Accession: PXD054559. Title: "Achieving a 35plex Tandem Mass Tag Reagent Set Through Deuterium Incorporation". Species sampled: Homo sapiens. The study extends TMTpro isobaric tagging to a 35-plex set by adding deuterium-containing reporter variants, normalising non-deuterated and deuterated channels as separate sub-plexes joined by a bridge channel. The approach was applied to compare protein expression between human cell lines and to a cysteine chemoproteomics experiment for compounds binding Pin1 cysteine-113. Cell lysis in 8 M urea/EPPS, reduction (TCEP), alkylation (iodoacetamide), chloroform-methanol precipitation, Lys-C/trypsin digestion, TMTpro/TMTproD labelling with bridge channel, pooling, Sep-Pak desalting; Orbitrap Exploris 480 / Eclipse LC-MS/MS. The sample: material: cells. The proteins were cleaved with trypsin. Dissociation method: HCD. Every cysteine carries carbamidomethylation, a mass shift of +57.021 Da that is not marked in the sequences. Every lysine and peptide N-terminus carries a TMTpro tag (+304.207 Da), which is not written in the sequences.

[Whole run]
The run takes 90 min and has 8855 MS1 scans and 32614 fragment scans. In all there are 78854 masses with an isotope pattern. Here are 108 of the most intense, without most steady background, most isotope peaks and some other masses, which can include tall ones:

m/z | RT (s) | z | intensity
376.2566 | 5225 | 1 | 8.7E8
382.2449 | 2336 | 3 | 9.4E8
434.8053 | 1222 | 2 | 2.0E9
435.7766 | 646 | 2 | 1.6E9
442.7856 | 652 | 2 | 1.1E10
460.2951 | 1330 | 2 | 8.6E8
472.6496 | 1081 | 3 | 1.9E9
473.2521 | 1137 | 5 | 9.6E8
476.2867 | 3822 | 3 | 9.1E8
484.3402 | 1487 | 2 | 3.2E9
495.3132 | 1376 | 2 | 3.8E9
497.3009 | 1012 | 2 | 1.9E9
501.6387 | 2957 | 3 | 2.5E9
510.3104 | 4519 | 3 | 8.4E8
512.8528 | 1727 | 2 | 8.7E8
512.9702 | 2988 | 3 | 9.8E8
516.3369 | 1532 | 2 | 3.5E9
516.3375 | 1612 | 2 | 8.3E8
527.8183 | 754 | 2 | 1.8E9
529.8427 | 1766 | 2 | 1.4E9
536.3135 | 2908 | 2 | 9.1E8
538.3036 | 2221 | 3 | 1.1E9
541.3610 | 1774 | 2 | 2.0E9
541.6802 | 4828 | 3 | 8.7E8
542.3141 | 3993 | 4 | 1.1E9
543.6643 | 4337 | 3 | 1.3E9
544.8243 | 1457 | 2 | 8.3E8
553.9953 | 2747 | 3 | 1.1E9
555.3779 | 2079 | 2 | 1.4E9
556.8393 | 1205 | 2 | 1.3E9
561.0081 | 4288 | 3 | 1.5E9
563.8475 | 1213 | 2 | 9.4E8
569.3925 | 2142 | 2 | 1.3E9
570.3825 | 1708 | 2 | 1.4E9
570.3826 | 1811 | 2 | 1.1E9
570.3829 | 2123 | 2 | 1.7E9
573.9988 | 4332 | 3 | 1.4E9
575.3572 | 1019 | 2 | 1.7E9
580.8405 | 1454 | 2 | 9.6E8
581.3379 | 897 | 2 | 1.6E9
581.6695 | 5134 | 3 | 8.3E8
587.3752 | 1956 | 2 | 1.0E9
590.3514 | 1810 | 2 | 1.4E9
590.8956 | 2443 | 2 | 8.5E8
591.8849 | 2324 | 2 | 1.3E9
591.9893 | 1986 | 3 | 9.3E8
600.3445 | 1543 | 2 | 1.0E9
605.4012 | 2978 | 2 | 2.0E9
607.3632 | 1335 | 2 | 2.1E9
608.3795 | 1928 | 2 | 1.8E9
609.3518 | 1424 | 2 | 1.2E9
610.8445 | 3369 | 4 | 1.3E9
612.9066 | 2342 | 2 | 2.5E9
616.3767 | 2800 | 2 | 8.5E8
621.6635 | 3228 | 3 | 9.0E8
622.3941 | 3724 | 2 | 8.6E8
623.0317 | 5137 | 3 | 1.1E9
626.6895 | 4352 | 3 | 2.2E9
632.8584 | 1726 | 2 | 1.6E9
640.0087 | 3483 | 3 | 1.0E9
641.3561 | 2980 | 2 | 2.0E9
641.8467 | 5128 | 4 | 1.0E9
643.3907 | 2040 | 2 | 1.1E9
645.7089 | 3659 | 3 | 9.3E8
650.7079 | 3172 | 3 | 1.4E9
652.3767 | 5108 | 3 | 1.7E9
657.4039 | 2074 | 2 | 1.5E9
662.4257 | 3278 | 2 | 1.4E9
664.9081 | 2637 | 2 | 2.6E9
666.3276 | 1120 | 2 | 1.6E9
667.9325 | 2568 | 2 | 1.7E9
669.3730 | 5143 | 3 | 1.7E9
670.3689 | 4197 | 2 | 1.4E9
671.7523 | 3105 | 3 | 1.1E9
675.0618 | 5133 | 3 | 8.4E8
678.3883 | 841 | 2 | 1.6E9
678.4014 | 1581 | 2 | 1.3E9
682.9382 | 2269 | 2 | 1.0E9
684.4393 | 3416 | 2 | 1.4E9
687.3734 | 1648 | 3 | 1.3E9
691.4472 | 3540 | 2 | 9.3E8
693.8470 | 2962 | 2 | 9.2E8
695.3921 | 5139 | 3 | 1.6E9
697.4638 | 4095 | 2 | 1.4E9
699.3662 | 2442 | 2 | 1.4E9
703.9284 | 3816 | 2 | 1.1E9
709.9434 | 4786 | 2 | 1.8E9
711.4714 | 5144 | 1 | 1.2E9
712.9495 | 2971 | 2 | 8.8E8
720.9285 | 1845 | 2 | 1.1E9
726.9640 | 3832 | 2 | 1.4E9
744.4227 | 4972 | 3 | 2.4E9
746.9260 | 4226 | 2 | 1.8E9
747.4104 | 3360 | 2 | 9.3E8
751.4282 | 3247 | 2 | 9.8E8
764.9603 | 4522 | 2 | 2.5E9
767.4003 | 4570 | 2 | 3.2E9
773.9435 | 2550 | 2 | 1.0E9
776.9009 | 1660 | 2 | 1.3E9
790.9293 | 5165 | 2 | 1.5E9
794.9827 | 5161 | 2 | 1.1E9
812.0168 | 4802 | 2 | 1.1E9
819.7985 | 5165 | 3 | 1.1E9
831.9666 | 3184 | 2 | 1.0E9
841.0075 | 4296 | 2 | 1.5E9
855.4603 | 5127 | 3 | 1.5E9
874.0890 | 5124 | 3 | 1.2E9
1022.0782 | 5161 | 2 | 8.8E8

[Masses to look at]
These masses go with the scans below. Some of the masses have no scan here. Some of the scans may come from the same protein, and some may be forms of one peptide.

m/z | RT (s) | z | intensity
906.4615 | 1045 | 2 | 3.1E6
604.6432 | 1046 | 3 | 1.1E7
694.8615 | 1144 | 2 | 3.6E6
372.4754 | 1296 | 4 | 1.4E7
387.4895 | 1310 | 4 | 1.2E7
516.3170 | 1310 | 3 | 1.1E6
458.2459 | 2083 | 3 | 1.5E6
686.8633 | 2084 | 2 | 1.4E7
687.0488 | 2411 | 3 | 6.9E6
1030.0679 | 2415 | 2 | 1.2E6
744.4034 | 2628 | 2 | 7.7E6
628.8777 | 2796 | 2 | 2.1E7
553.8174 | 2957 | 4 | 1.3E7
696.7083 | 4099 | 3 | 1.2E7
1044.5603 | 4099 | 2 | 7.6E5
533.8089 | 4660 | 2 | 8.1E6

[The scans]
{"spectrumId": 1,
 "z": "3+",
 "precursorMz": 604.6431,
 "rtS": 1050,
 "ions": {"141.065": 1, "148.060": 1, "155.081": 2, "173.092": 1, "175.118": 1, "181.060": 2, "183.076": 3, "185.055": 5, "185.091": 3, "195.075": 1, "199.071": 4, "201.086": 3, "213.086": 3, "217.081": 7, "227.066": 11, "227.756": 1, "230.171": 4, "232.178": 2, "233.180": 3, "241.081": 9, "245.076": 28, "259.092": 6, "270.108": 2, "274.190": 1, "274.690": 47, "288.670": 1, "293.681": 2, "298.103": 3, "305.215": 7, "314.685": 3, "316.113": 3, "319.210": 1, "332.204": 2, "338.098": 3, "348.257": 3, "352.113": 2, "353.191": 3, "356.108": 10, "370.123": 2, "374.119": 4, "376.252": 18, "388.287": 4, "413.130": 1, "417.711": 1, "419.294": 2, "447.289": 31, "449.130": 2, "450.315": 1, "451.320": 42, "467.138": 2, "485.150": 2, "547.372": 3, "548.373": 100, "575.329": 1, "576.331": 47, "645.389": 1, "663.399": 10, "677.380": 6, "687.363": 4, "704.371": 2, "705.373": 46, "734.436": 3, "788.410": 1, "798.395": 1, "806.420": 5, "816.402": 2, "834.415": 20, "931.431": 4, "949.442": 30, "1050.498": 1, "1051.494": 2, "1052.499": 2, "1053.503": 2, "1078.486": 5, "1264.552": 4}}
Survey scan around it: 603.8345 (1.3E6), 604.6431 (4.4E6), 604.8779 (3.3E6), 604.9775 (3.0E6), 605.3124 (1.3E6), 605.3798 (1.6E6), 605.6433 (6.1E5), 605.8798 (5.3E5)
Fragment annotation: 451.320 (y_1 +K), 548.373 (y_2 +P), 274.690 (y_2++), 663.399 (y_3 +D), 332.204 (y_3++), 734.436 (y_4 +A), 376.252 (b_1 +A), 447.289 (b_2 +A), 576.331 (b_3 +E), 705.373 (b_4 +E), 834.415 (b_5 +E), 949.442 (b_6 +D), 1078.486 (b_7 +E), 1264.552 (b_9 +AD), 645.389 (y_3-H2O), 687.363 (b_4-H2O), 816.402 (b_5-H2O), 931.431 (b_6-H2O), 348.257 (a_1), 419.294 (a_2), 677.380 (a_4), 806.420 (a_5), 1050.498 (a_7), 173.092 (internal-AE-CO), 183.076 (internal-AE-H2O), 185.091 (internal-DP-CO), 201.086 (internal-AE), 213.086 (internal-DP), 217.081 (internal-ED-CO), 227.066 (internal-ED-H2O), 241.081 (internal-EE-H2O), 245.076 (internal-ED), 259.092 (internal-EE), 298.103 (internal-DEA-H2O), 316.113 (internal-DEA), 356.108 (internal-EED-H2O), 374.119 (internal-EED), 305.215 (tag ion), 1051.494 (a_7 M+1), 1052.499 (a_7 M+2), 1053.503 (a_7 M+3)
Putative peptide: AAEEEDEADPK, probability 0.99

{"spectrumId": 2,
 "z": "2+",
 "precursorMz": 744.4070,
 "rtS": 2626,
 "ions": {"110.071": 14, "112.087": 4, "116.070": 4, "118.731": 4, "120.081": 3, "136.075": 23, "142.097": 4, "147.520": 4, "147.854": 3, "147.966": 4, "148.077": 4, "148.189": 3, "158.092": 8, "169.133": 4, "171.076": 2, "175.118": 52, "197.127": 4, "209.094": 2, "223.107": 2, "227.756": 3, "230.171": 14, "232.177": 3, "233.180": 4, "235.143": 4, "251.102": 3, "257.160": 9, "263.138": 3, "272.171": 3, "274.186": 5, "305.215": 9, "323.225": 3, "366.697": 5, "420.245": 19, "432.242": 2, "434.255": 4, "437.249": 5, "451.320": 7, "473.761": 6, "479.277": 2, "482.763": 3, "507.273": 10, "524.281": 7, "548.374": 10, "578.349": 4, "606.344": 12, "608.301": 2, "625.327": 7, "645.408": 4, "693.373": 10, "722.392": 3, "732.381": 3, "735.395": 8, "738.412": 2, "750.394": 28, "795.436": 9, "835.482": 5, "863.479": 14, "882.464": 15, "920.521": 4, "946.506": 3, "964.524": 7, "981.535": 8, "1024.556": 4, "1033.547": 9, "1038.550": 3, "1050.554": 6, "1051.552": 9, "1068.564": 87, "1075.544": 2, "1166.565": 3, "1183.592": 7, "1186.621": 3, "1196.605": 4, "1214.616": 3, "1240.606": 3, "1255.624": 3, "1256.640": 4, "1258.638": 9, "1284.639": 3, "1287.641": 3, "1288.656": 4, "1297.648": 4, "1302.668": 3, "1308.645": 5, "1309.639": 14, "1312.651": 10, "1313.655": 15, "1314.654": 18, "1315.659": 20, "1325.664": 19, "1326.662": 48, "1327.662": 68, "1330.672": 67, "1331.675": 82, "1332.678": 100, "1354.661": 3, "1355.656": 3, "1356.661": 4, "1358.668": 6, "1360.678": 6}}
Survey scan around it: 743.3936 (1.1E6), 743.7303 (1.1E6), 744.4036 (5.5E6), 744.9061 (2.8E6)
Fragment annotation: 175.118 (y_1 +R), 274.186 (y_2 +V), 437.249 (y_3 +Y), 524.281 (y_4 +S), 625.327 (y_5 +T), 738.412 (y_6 +I), 795.436 (y_7 +G), 882.464 (y_8 +S), 981.535 (y_9 +V), 1068.564 (y_10 +S), 420.245 (b_1 +D), 507.273 (b_2 +S), 606.344 (b_3 +V), 693.373 (b_4 +S), 750.394 (b_5 +G), 863.479 (b_6 +I), 964.524 (b_7 +T), 1051.552 (b_8 +S), 1214.616 (b_9 +Y), 158.092 (y_1-NH3), 257.160 (y_2-NH3), 608.301 (y_5-NH3), 482.763 (y_9-NH3++), 1050.554 (y_10-H2O), 732.381 (b_5-H2O), 946.506 (b_7-H2O), 1033.547 (b_8-H2O), 1196.605 (b_9-H2O), 479.277 (a_2), 578.349 (a_3), 835.482 (a_6), 1186.621 (a_9), 735.395 (precursor-H2O++), 112.087 (imm. R-NH3), 136.075 (imm. Y), 305.215 (tag ion)
Putative peptide: DSVSGITSYVR, probability 0.99

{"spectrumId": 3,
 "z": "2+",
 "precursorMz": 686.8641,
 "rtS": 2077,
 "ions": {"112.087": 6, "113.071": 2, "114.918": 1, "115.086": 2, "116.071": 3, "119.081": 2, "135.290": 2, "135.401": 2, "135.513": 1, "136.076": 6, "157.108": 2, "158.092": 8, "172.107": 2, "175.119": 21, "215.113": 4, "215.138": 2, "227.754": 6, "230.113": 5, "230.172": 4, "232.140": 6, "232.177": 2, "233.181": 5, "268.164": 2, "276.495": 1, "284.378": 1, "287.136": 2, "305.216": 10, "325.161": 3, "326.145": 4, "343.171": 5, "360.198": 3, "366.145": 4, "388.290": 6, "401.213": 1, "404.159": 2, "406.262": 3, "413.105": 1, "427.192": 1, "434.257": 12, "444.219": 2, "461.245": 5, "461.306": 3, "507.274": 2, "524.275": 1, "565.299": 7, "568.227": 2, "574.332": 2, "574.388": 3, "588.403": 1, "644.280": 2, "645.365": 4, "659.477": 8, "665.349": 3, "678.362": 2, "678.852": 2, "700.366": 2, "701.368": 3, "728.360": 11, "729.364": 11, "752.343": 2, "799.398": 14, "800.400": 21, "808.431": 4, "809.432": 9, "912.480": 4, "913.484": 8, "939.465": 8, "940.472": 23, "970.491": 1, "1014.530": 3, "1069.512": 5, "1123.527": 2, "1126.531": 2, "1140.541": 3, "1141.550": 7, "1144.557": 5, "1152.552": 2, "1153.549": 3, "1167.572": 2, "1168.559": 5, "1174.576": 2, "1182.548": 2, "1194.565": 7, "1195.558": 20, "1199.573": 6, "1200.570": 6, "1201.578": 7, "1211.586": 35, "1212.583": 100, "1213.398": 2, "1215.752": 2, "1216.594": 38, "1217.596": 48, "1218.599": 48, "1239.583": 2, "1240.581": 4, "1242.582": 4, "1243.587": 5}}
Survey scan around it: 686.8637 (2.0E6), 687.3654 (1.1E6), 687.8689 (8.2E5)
Fragment annotation: 175.119 (y_1 +R), 232.140 (y_2 +G), 360.198 (y_3 +Q), 461.245 (y_4 +T), 574.332 (y_5 +L), 645.365 (y_6 +A), 808.431 (y_7 +Y), 939.465 (y_8 +M), 434.257 (b_1 +E), 565.299 (b_2 +M), 728.360 (b_3 +Y), 799.398 (b_4 +A), 912.480 (b_5 +L), 157.108 (y_1-H2O), 158.092 (y_1-NH3), 215.113 (y_2-NH3), 343.171 (y_3-NH3), 444.219 (y_4-NH3), 406.262 (a_1), 700.366 (a_3), 112.087 (imm. R-NH3), 136.076 (imm. Y), 305.216 (tag ion)
Putative peptide: EMYALTQGR, probability 0.99

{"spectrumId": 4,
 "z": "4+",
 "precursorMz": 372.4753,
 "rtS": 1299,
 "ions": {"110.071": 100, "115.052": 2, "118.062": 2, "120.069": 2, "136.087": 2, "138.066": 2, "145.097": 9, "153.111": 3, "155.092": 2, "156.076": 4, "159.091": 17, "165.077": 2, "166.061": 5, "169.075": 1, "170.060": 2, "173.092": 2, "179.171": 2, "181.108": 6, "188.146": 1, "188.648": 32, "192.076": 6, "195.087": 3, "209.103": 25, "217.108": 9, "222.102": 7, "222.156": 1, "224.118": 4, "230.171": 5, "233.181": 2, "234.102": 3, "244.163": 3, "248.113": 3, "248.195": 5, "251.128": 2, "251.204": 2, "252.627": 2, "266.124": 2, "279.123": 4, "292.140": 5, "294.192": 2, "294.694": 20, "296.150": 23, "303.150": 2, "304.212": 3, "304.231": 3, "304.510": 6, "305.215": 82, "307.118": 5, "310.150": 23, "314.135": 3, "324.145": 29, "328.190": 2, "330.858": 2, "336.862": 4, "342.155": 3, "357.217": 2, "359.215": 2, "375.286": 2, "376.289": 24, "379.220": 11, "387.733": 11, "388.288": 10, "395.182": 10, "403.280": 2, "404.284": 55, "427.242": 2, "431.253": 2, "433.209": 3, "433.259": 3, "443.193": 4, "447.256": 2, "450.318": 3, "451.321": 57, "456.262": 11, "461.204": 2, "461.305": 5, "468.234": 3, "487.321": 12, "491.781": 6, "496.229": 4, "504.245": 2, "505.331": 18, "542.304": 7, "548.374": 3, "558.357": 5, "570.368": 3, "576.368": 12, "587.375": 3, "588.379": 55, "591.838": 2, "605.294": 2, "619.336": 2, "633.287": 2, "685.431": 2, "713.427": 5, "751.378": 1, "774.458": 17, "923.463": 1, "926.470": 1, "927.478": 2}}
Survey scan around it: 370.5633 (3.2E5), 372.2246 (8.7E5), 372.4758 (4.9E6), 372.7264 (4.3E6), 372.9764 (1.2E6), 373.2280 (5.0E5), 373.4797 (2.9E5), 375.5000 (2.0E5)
Fragment annotation: 451.321 (y_1 +K), 588.379 (y_2 +H), 294.694 (y_2++), 774.458 (y_3 +W), 387.733 (y_3++), 456.262 (y_4++ +H), 304.510 (y_4+++), 491.781 (y_5++ +A), 328.190 (y_5+++), 542.304 (y_6++ +T), 404.284 (b_1 +V), 505.331 (b_2 +T), 576.368 (b_3 +A), 713.427 (b_4 +H), 357.217 (b_4++), 570.368 (y_2-H2O), 379.220 (y_3-NH3++), 487.321 (b_2-H2O), 558.357 (b_3-H2O), 376.289 (a_1), 548.374 (a_3), 685.431 (a_4), 145.097 (internal-TA-CO), 173.092 (internal-TA), 181.108 (internal-AH-CO), 209.103 (internal-AH), 292.140 (internal-TAH-H2O), 296.150 (internal-HW-CO), 310.150 (internal-TAH), 324.145 (internal-HW), 395.182 (internal-AHW), 461.204 (internal-HWH), 496.229 (internal-TAHW), 110.071 (imm. H), 159.091 (imm. W), 305.215 (tag ion)
Putative peptide: VTAHWHK, probability 0.99

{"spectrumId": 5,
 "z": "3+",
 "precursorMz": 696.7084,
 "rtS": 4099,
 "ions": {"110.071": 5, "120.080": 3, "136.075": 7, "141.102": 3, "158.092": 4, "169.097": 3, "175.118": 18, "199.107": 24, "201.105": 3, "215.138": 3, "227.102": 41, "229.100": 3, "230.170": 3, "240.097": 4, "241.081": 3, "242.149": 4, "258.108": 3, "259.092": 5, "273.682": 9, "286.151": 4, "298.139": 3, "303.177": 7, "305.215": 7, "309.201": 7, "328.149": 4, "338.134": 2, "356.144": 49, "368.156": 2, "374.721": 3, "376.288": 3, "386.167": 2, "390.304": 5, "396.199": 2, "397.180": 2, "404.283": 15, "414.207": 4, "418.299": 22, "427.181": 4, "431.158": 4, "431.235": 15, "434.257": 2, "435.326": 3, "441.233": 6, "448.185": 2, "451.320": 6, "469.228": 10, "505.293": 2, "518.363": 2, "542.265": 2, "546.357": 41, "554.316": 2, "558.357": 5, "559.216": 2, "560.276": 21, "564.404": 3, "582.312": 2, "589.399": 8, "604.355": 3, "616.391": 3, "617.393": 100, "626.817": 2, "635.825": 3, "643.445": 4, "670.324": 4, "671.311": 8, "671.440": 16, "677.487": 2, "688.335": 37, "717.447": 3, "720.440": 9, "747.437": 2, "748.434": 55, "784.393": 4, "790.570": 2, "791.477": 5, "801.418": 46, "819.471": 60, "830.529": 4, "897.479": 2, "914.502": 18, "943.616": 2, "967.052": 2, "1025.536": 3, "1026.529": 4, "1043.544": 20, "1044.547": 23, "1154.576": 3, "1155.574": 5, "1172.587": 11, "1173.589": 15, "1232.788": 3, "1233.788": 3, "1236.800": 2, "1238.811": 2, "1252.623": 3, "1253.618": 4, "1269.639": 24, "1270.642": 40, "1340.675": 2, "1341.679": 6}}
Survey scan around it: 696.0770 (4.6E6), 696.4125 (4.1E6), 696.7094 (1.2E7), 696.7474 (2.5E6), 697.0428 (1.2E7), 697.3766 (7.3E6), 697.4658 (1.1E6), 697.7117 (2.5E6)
Fragment annotation: 175.118 (y_1 +R), 303.177 (y_2 +Q), 431.235 (y_3 +Q), 560.276 (y_4 +E), 688.335 (y_5 +Q), 801.418 (y_6 +L), 914.502 (y_7 +I), 1043.544 (y_8 +E), 1172.587 (y_9 +E), 1269.639 (y_10 +P), 1340.675 (y_11 +A), 418.299 (b_1 +L), 546.357 (b_2 +Q), 617.393 (b_3 +A), 748.434 (b_4 +M), 819.471 (b_5 +A), 158.092 (y_1-NH3), 286.151 (y_2-NH3), 414.207 (y_3-NH3), 542.265 (y_4-H2O), 670.324 (y_5-H2O), 671.311 (y_5-NH3), 784.393 (y_6-NH3), 897.479 (y_7-NH3), 1025.536 (y_8-H2O), 1154.576 (y_9-H2O), 1252.623 (y_10-NH3), 390.304 (a_1), 518.363 (a_2), 589.399 (a_3), 720.440 (a_4), 791.477 (a_5), 1044.547 (precursor++), 141.102 (internal-AP-CO), 169.097 (internal-AP), 199.107 (internal-PE-CO), 227.102 (internal-PE), 240.097 (internal-QE-H2O), 241.081 (internal-EE-H2O), 242.149 (internal-LQ), 258.108 (internal-QE), 259.092 (internal-EE), 298.139 (internal-APE), 338.134 (internal-PEE-H2O), 356.144 (internal-PEE), 368.156 (internal-QEQ-H2O), 386.167 (internal-QEQ), 427.181 (internal-APEE), 469.228 (internal-PEEI), 582.312 (internal-PEEIL), 305.215 (tag ion), 1173.589 (y_9 M+1), 1253.618 (y_10-NH3 M+1)
Putative peptide: LQAMAPEEILQEQQR, probability 0.99

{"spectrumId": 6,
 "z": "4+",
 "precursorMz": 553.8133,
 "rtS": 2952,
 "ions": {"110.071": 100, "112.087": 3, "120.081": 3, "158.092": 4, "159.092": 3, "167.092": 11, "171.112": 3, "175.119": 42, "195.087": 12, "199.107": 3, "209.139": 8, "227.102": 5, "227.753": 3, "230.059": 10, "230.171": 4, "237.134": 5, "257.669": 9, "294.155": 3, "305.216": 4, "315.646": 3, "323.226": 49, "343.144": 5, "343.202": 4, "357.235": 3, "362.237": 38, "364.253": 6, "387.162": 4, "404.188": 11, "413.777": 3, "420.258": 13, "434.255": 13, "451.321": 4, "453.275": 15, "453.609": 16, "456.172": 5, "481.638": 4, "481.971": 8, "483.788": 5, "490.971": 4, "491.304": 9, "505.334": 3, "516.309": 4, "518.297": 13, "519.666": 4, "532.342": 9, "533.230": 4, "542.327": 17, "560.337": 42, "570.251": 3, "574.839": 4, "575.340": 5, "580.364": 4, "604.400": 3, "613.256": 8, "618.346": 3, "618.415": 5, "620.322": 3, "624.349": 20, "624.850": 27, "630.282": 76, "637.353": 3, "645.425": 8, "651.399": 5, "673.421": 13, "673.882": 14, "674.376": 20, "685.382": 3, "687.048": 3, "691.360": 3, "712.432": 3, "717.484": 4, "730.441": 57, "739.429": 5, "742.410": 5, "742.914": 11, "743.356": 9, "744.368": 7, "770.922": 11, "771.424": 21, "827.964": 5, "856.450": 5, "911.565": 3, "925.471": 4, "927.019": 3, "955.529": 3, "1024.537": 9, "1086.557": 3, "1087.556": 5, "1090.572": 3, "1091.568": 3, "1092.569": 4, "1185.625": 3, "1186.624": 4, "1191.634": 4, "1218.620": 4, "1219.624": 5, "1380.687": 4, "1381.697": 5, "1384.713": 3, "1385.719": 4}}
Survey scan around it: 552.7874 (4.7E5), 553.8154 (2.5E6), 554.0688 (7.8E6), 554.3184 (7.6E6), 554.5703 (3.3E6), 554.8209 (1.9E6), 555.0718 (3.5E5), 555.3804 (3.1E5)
Fragment annotation: no ion series assigned
Putative peptide: unknown

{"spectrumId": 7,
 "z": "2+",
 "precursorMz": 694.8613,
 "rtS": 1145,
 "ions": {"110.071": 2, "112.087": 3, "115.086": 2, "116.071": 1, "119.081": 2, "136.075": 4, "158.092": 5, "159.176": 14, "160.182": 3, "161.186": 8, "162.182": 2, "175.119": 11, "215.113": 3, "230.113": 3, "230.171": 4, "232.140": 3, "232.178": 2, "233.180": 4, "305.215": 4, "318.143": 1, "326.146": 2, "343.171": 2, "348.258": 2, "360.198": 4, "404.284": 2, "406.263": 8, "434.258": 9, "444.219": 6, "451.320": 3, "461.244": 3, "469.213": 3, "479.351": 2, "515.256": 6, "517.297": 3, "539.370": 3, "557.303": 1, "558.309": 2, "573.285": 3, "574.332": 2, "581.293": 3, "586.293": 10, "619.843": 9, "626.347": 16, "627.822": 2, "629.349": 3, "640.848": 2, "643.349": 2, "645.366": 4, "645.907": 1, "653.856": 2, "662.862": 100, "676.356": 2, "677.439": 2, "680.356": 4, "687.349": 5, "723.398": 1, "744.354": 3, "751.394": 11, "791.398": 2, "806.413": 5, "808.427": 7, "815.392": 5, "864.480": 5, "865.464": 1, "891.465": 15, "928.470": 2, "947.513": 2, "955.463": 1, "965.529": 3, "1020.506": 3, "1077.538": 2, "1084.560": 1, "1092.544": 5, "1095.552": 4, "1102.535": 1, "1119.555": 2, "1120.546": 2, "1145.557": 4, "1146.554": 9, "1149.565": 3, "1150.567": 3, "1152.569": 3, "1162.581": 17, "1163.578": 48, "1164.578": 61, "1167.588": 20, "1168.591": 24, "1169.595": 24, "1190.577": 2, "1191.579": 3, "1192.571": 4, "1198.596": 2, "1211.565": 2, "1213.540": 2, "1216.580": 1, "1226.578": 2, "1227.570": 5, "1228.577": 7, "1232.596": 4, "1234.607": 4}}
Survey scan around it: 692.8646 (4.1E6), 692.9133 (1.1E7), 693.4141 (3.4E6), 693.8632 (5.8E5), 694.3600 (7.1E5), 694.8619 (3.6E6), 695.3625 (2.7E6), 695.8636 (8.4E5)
Relative to scan 3, this peptide measures about 15.99 Da heavier. The peaks in common include scan 3's b_1, y_1, y_2, y_3, y_4, y_5, y_6 and y_7. Moved by the same mass: that scan's b_2 to 581.293, b_3 to 744.354, b_4 to 815.392, b_5 to 928.470, y_8 to 955.463.
Fragment annotation: 175.119 (y_1 +R), 232.140 (y_2 +G), 360.198 (y_3 +Q), 461.244 (y_4 +T), 574.332 (y_5 +L), 645.366 (y_6 +A), 808.427 (y_7 +Y), 955.463 (y_8 +M[Oxidation]), 434.258 (b_1 +E), 581.293 (b_2 +M[Oxidation]), 744.354 (b_3 +Y), 815.392 (b_4 +A), 928.470 (b_5 +L), 158.092 (y_1-NH3), 215.113 (y_2-NH3), 343.171 (y_3-NH3), 444.219 (y_4-NH3), 557.303 (y_5-NH3), 791.398 (y_7-NH3), 891.465 (y_8-CH4SO), 517.297 (b_2-CH4SO), 680.356 (b_3-CH4SO), 751.394 (b_4-CH4SO), 864.480 (b_5-CH4SO), 965.529 (b_6-CH4SO), 406.263 (a_1), 662.862 (precursor-CH4SO++), 112.087 (imm. R-NH3), 136.075 (imm. Y), 305.215 (tag ion)
Putative peptide: EM[Oxidation]YALTQGR, probability 0.90

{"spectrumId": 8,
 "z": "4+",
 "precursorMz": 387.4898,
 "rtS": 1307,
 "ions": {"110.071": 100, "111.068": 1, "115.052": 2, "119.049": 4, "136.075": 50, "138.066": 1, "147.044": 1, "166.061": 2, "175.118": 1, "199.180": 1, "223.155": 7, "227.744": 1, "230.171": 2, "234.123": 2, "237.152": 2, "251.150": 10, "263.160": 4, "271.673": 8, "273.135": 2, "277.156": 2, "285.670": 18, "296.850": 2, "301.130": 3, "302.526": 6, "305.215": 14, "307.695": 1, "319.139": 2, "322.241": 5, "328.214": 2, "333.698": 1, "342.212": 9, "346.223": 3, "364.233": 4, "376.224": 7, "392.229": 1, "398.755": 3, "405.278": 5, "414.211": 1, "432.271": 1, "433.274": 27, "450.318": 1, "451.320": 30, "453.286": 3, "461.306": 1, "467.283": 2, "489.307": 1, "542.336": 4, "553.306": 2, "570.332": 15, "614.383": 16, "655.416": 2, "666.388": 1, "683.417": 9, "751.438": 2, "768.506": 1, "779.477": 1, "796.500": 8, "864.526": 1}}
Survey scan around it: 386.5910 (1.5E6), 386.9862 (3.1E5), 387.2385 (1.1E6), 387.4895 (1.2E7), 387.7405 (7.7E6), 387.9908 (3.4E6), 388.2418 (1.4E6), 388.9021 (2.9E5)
Fragment annotation: 451.320 (y_1 +K), 614.383 (y_2 +Y), 307.695 (y_2++), 751.438 (y_3 +H), 376.224 (y_3++), 251.150 (y_3+++), 864.526 (y_4 +L), 489.307 (y_5++ +L), 433.274 (b_1 +Q), 570.332 (b_2 +H), 285.670 (b_2++), 683.417 (b_3 +L), 342.212 (b_3++), 796.500 (b_4 +L), 398.755 (b_4++), 467.283 (b_5++ +H), 553.306 (b_2-NH3), 277.156 (b_2-NH3++), 666.388 (b_3-NH3), 333.698 (b_3-NH3++), 779.477 (b_4-NH3), 405.278 (a_1), 542.336 (a_2), 655.416 (a_3), 768.506 (a_4), 273.135 (internal-HY-CO), 301.130 (internal-HY), 364.233 (internal-HLL), 414.211 (internal-LHY), 110.071 (imm. H), 136.075 (imm. Y), 305.215 (tag ion)
Putative peptide: QHLLHYK, probability 0.99

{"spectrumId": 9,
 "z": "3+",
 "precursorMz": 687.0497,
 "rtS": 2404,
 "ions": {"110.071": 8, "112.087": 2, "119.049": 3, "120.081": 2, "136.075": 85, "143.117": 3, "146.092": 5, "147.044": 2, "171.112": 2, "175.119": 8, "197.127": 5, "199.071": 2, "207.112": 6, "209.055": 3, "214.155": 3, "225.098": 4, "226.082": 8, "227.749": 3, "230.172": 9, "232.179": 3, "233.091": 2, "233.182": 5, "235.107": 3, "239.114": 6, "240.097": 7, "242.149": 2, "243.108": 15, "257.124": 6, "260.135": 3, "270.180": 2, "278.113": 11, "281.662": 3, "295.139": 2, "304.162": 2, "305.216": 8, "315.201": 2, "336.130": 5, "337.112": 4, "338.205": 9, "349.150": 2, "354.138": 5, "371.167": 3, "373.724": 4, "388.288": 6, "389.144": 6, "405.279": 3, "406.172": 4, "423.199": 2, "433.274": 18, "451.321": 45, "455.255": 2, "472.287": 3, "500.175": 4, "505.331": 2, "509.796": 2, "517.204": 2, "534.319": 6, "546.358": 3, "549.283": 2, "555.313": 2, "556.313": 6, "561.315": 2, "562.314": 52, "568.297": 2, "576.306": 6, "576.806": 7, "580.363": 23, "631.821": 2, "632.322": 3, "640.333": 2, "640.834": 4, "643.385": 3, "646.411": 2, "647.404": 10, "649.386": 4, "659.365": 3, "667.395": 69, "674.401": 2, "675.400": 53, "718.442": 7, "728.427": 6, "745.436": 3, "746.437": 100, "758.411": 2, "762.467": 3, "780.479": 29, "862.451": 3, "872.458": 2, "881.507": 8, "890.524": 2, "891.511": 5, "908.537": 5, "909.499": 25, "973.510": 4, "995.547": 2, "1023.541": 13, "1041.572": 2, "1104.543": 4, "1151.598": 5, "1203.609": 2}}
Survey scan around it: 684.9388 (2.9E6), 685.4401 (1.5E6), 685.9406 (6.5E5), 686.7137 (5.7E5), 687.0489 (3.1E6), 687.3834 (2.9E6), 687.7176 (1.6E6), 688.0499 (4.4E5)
Fragment annotation: 451.321 (y_1 +K), 580.363 (y_2 +E), 667.395 (y_3 +S), 780.479 (y_4 +L), 908.537 (y_5 +Q), 433.274 (b_1 +Q), 562.314 (b_2 +E), 675.400 (b_3 +L), 746.437 (b_4 +A), 909.499 (b_5 +Y), 1023.541 (b_6 +N), 1151.598 (b_7 +Q), 649.386 (y_3-H2O), 762.467 (y_4-H2O), 890.524 (y_5-H2O), 891.511 (y_5-NH3), 509.796 (y_6-H2O++), 728.427 (b_4-H2O), 405.279 (a_1), 534.319 (a_2), 647.404 (a_3), 718.442 (a_4), 881.507 (a_5), 995.547 (a_6), 207.112 (internal-AY-CO), 214.155 (internal-QL-CO), 235.107 (internal-AY), 242.149 (internal-QL), 243.108 (internal-NQ), 257.124 (internal-QQ), 278.113 (internal-YN), 349.150 (internal-AYN), 371.167 (internal-NQQ), 406.172 (internal-YNQ), 136.075 (imm. Y), 305.216 (tag ion)
Putative peptide: QELAYNQQLSEK, probability 0.99

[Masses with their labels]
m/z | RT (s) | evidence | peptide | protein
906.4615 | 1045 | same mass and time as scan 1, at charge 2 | AAEEEDEADPK | PTMS
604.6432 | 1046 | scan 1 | AAEEEDEADPK | PTMS
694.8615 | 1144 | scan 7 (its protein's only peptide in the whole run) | EM[Oxidation]YALTQGR | DHODH (rests on one peptide)
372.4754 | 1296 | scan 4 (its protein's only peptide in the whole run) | VTAHWHK | TRAPPC5 (rests on one peptide)
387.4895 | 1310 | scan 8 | QHLLHYK | RPAP1
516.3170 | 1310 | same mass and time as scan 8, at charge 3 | QHLLHYK | RPAP1
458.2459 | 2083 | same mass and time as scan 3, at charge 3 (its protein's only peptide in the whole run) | EMYALTQGR | DHODH (rests on one peptide)
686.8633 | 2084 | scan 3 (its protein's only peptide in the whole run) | EMYALTQGR | DHODH (rests on one peptide)
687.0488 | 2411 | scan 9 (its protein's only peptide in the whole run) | QELAYNQQLSEK | FPGT (or a close relative) (rests on one peptide)
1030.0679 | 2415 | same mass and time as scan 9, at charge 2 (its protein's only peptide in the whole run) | QELAYNQQLSEK | FPGT (or a close relative) (rests on one peptide)
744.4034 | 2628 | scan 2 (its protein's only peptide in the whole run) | DSVSGITSYVR | APAF1 (rests on one peptide)
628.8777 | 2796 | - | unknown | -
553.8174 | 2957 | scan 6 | unknown | -
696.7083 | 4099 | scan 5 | LQAMAPEEILQEQQR | RPAP1
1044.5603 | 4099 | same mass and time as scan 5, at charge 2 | LQAMAPEEILQEQQR | RPAP1
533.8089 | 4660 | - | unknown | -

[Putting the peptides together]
- Scans 5 and 8: 2 peptides of RNA polymerase II-associated protein 1 (RPAP1, Q9BWH6). These scans cover residues 235-249 and 1348-1354 of its 1393 residues.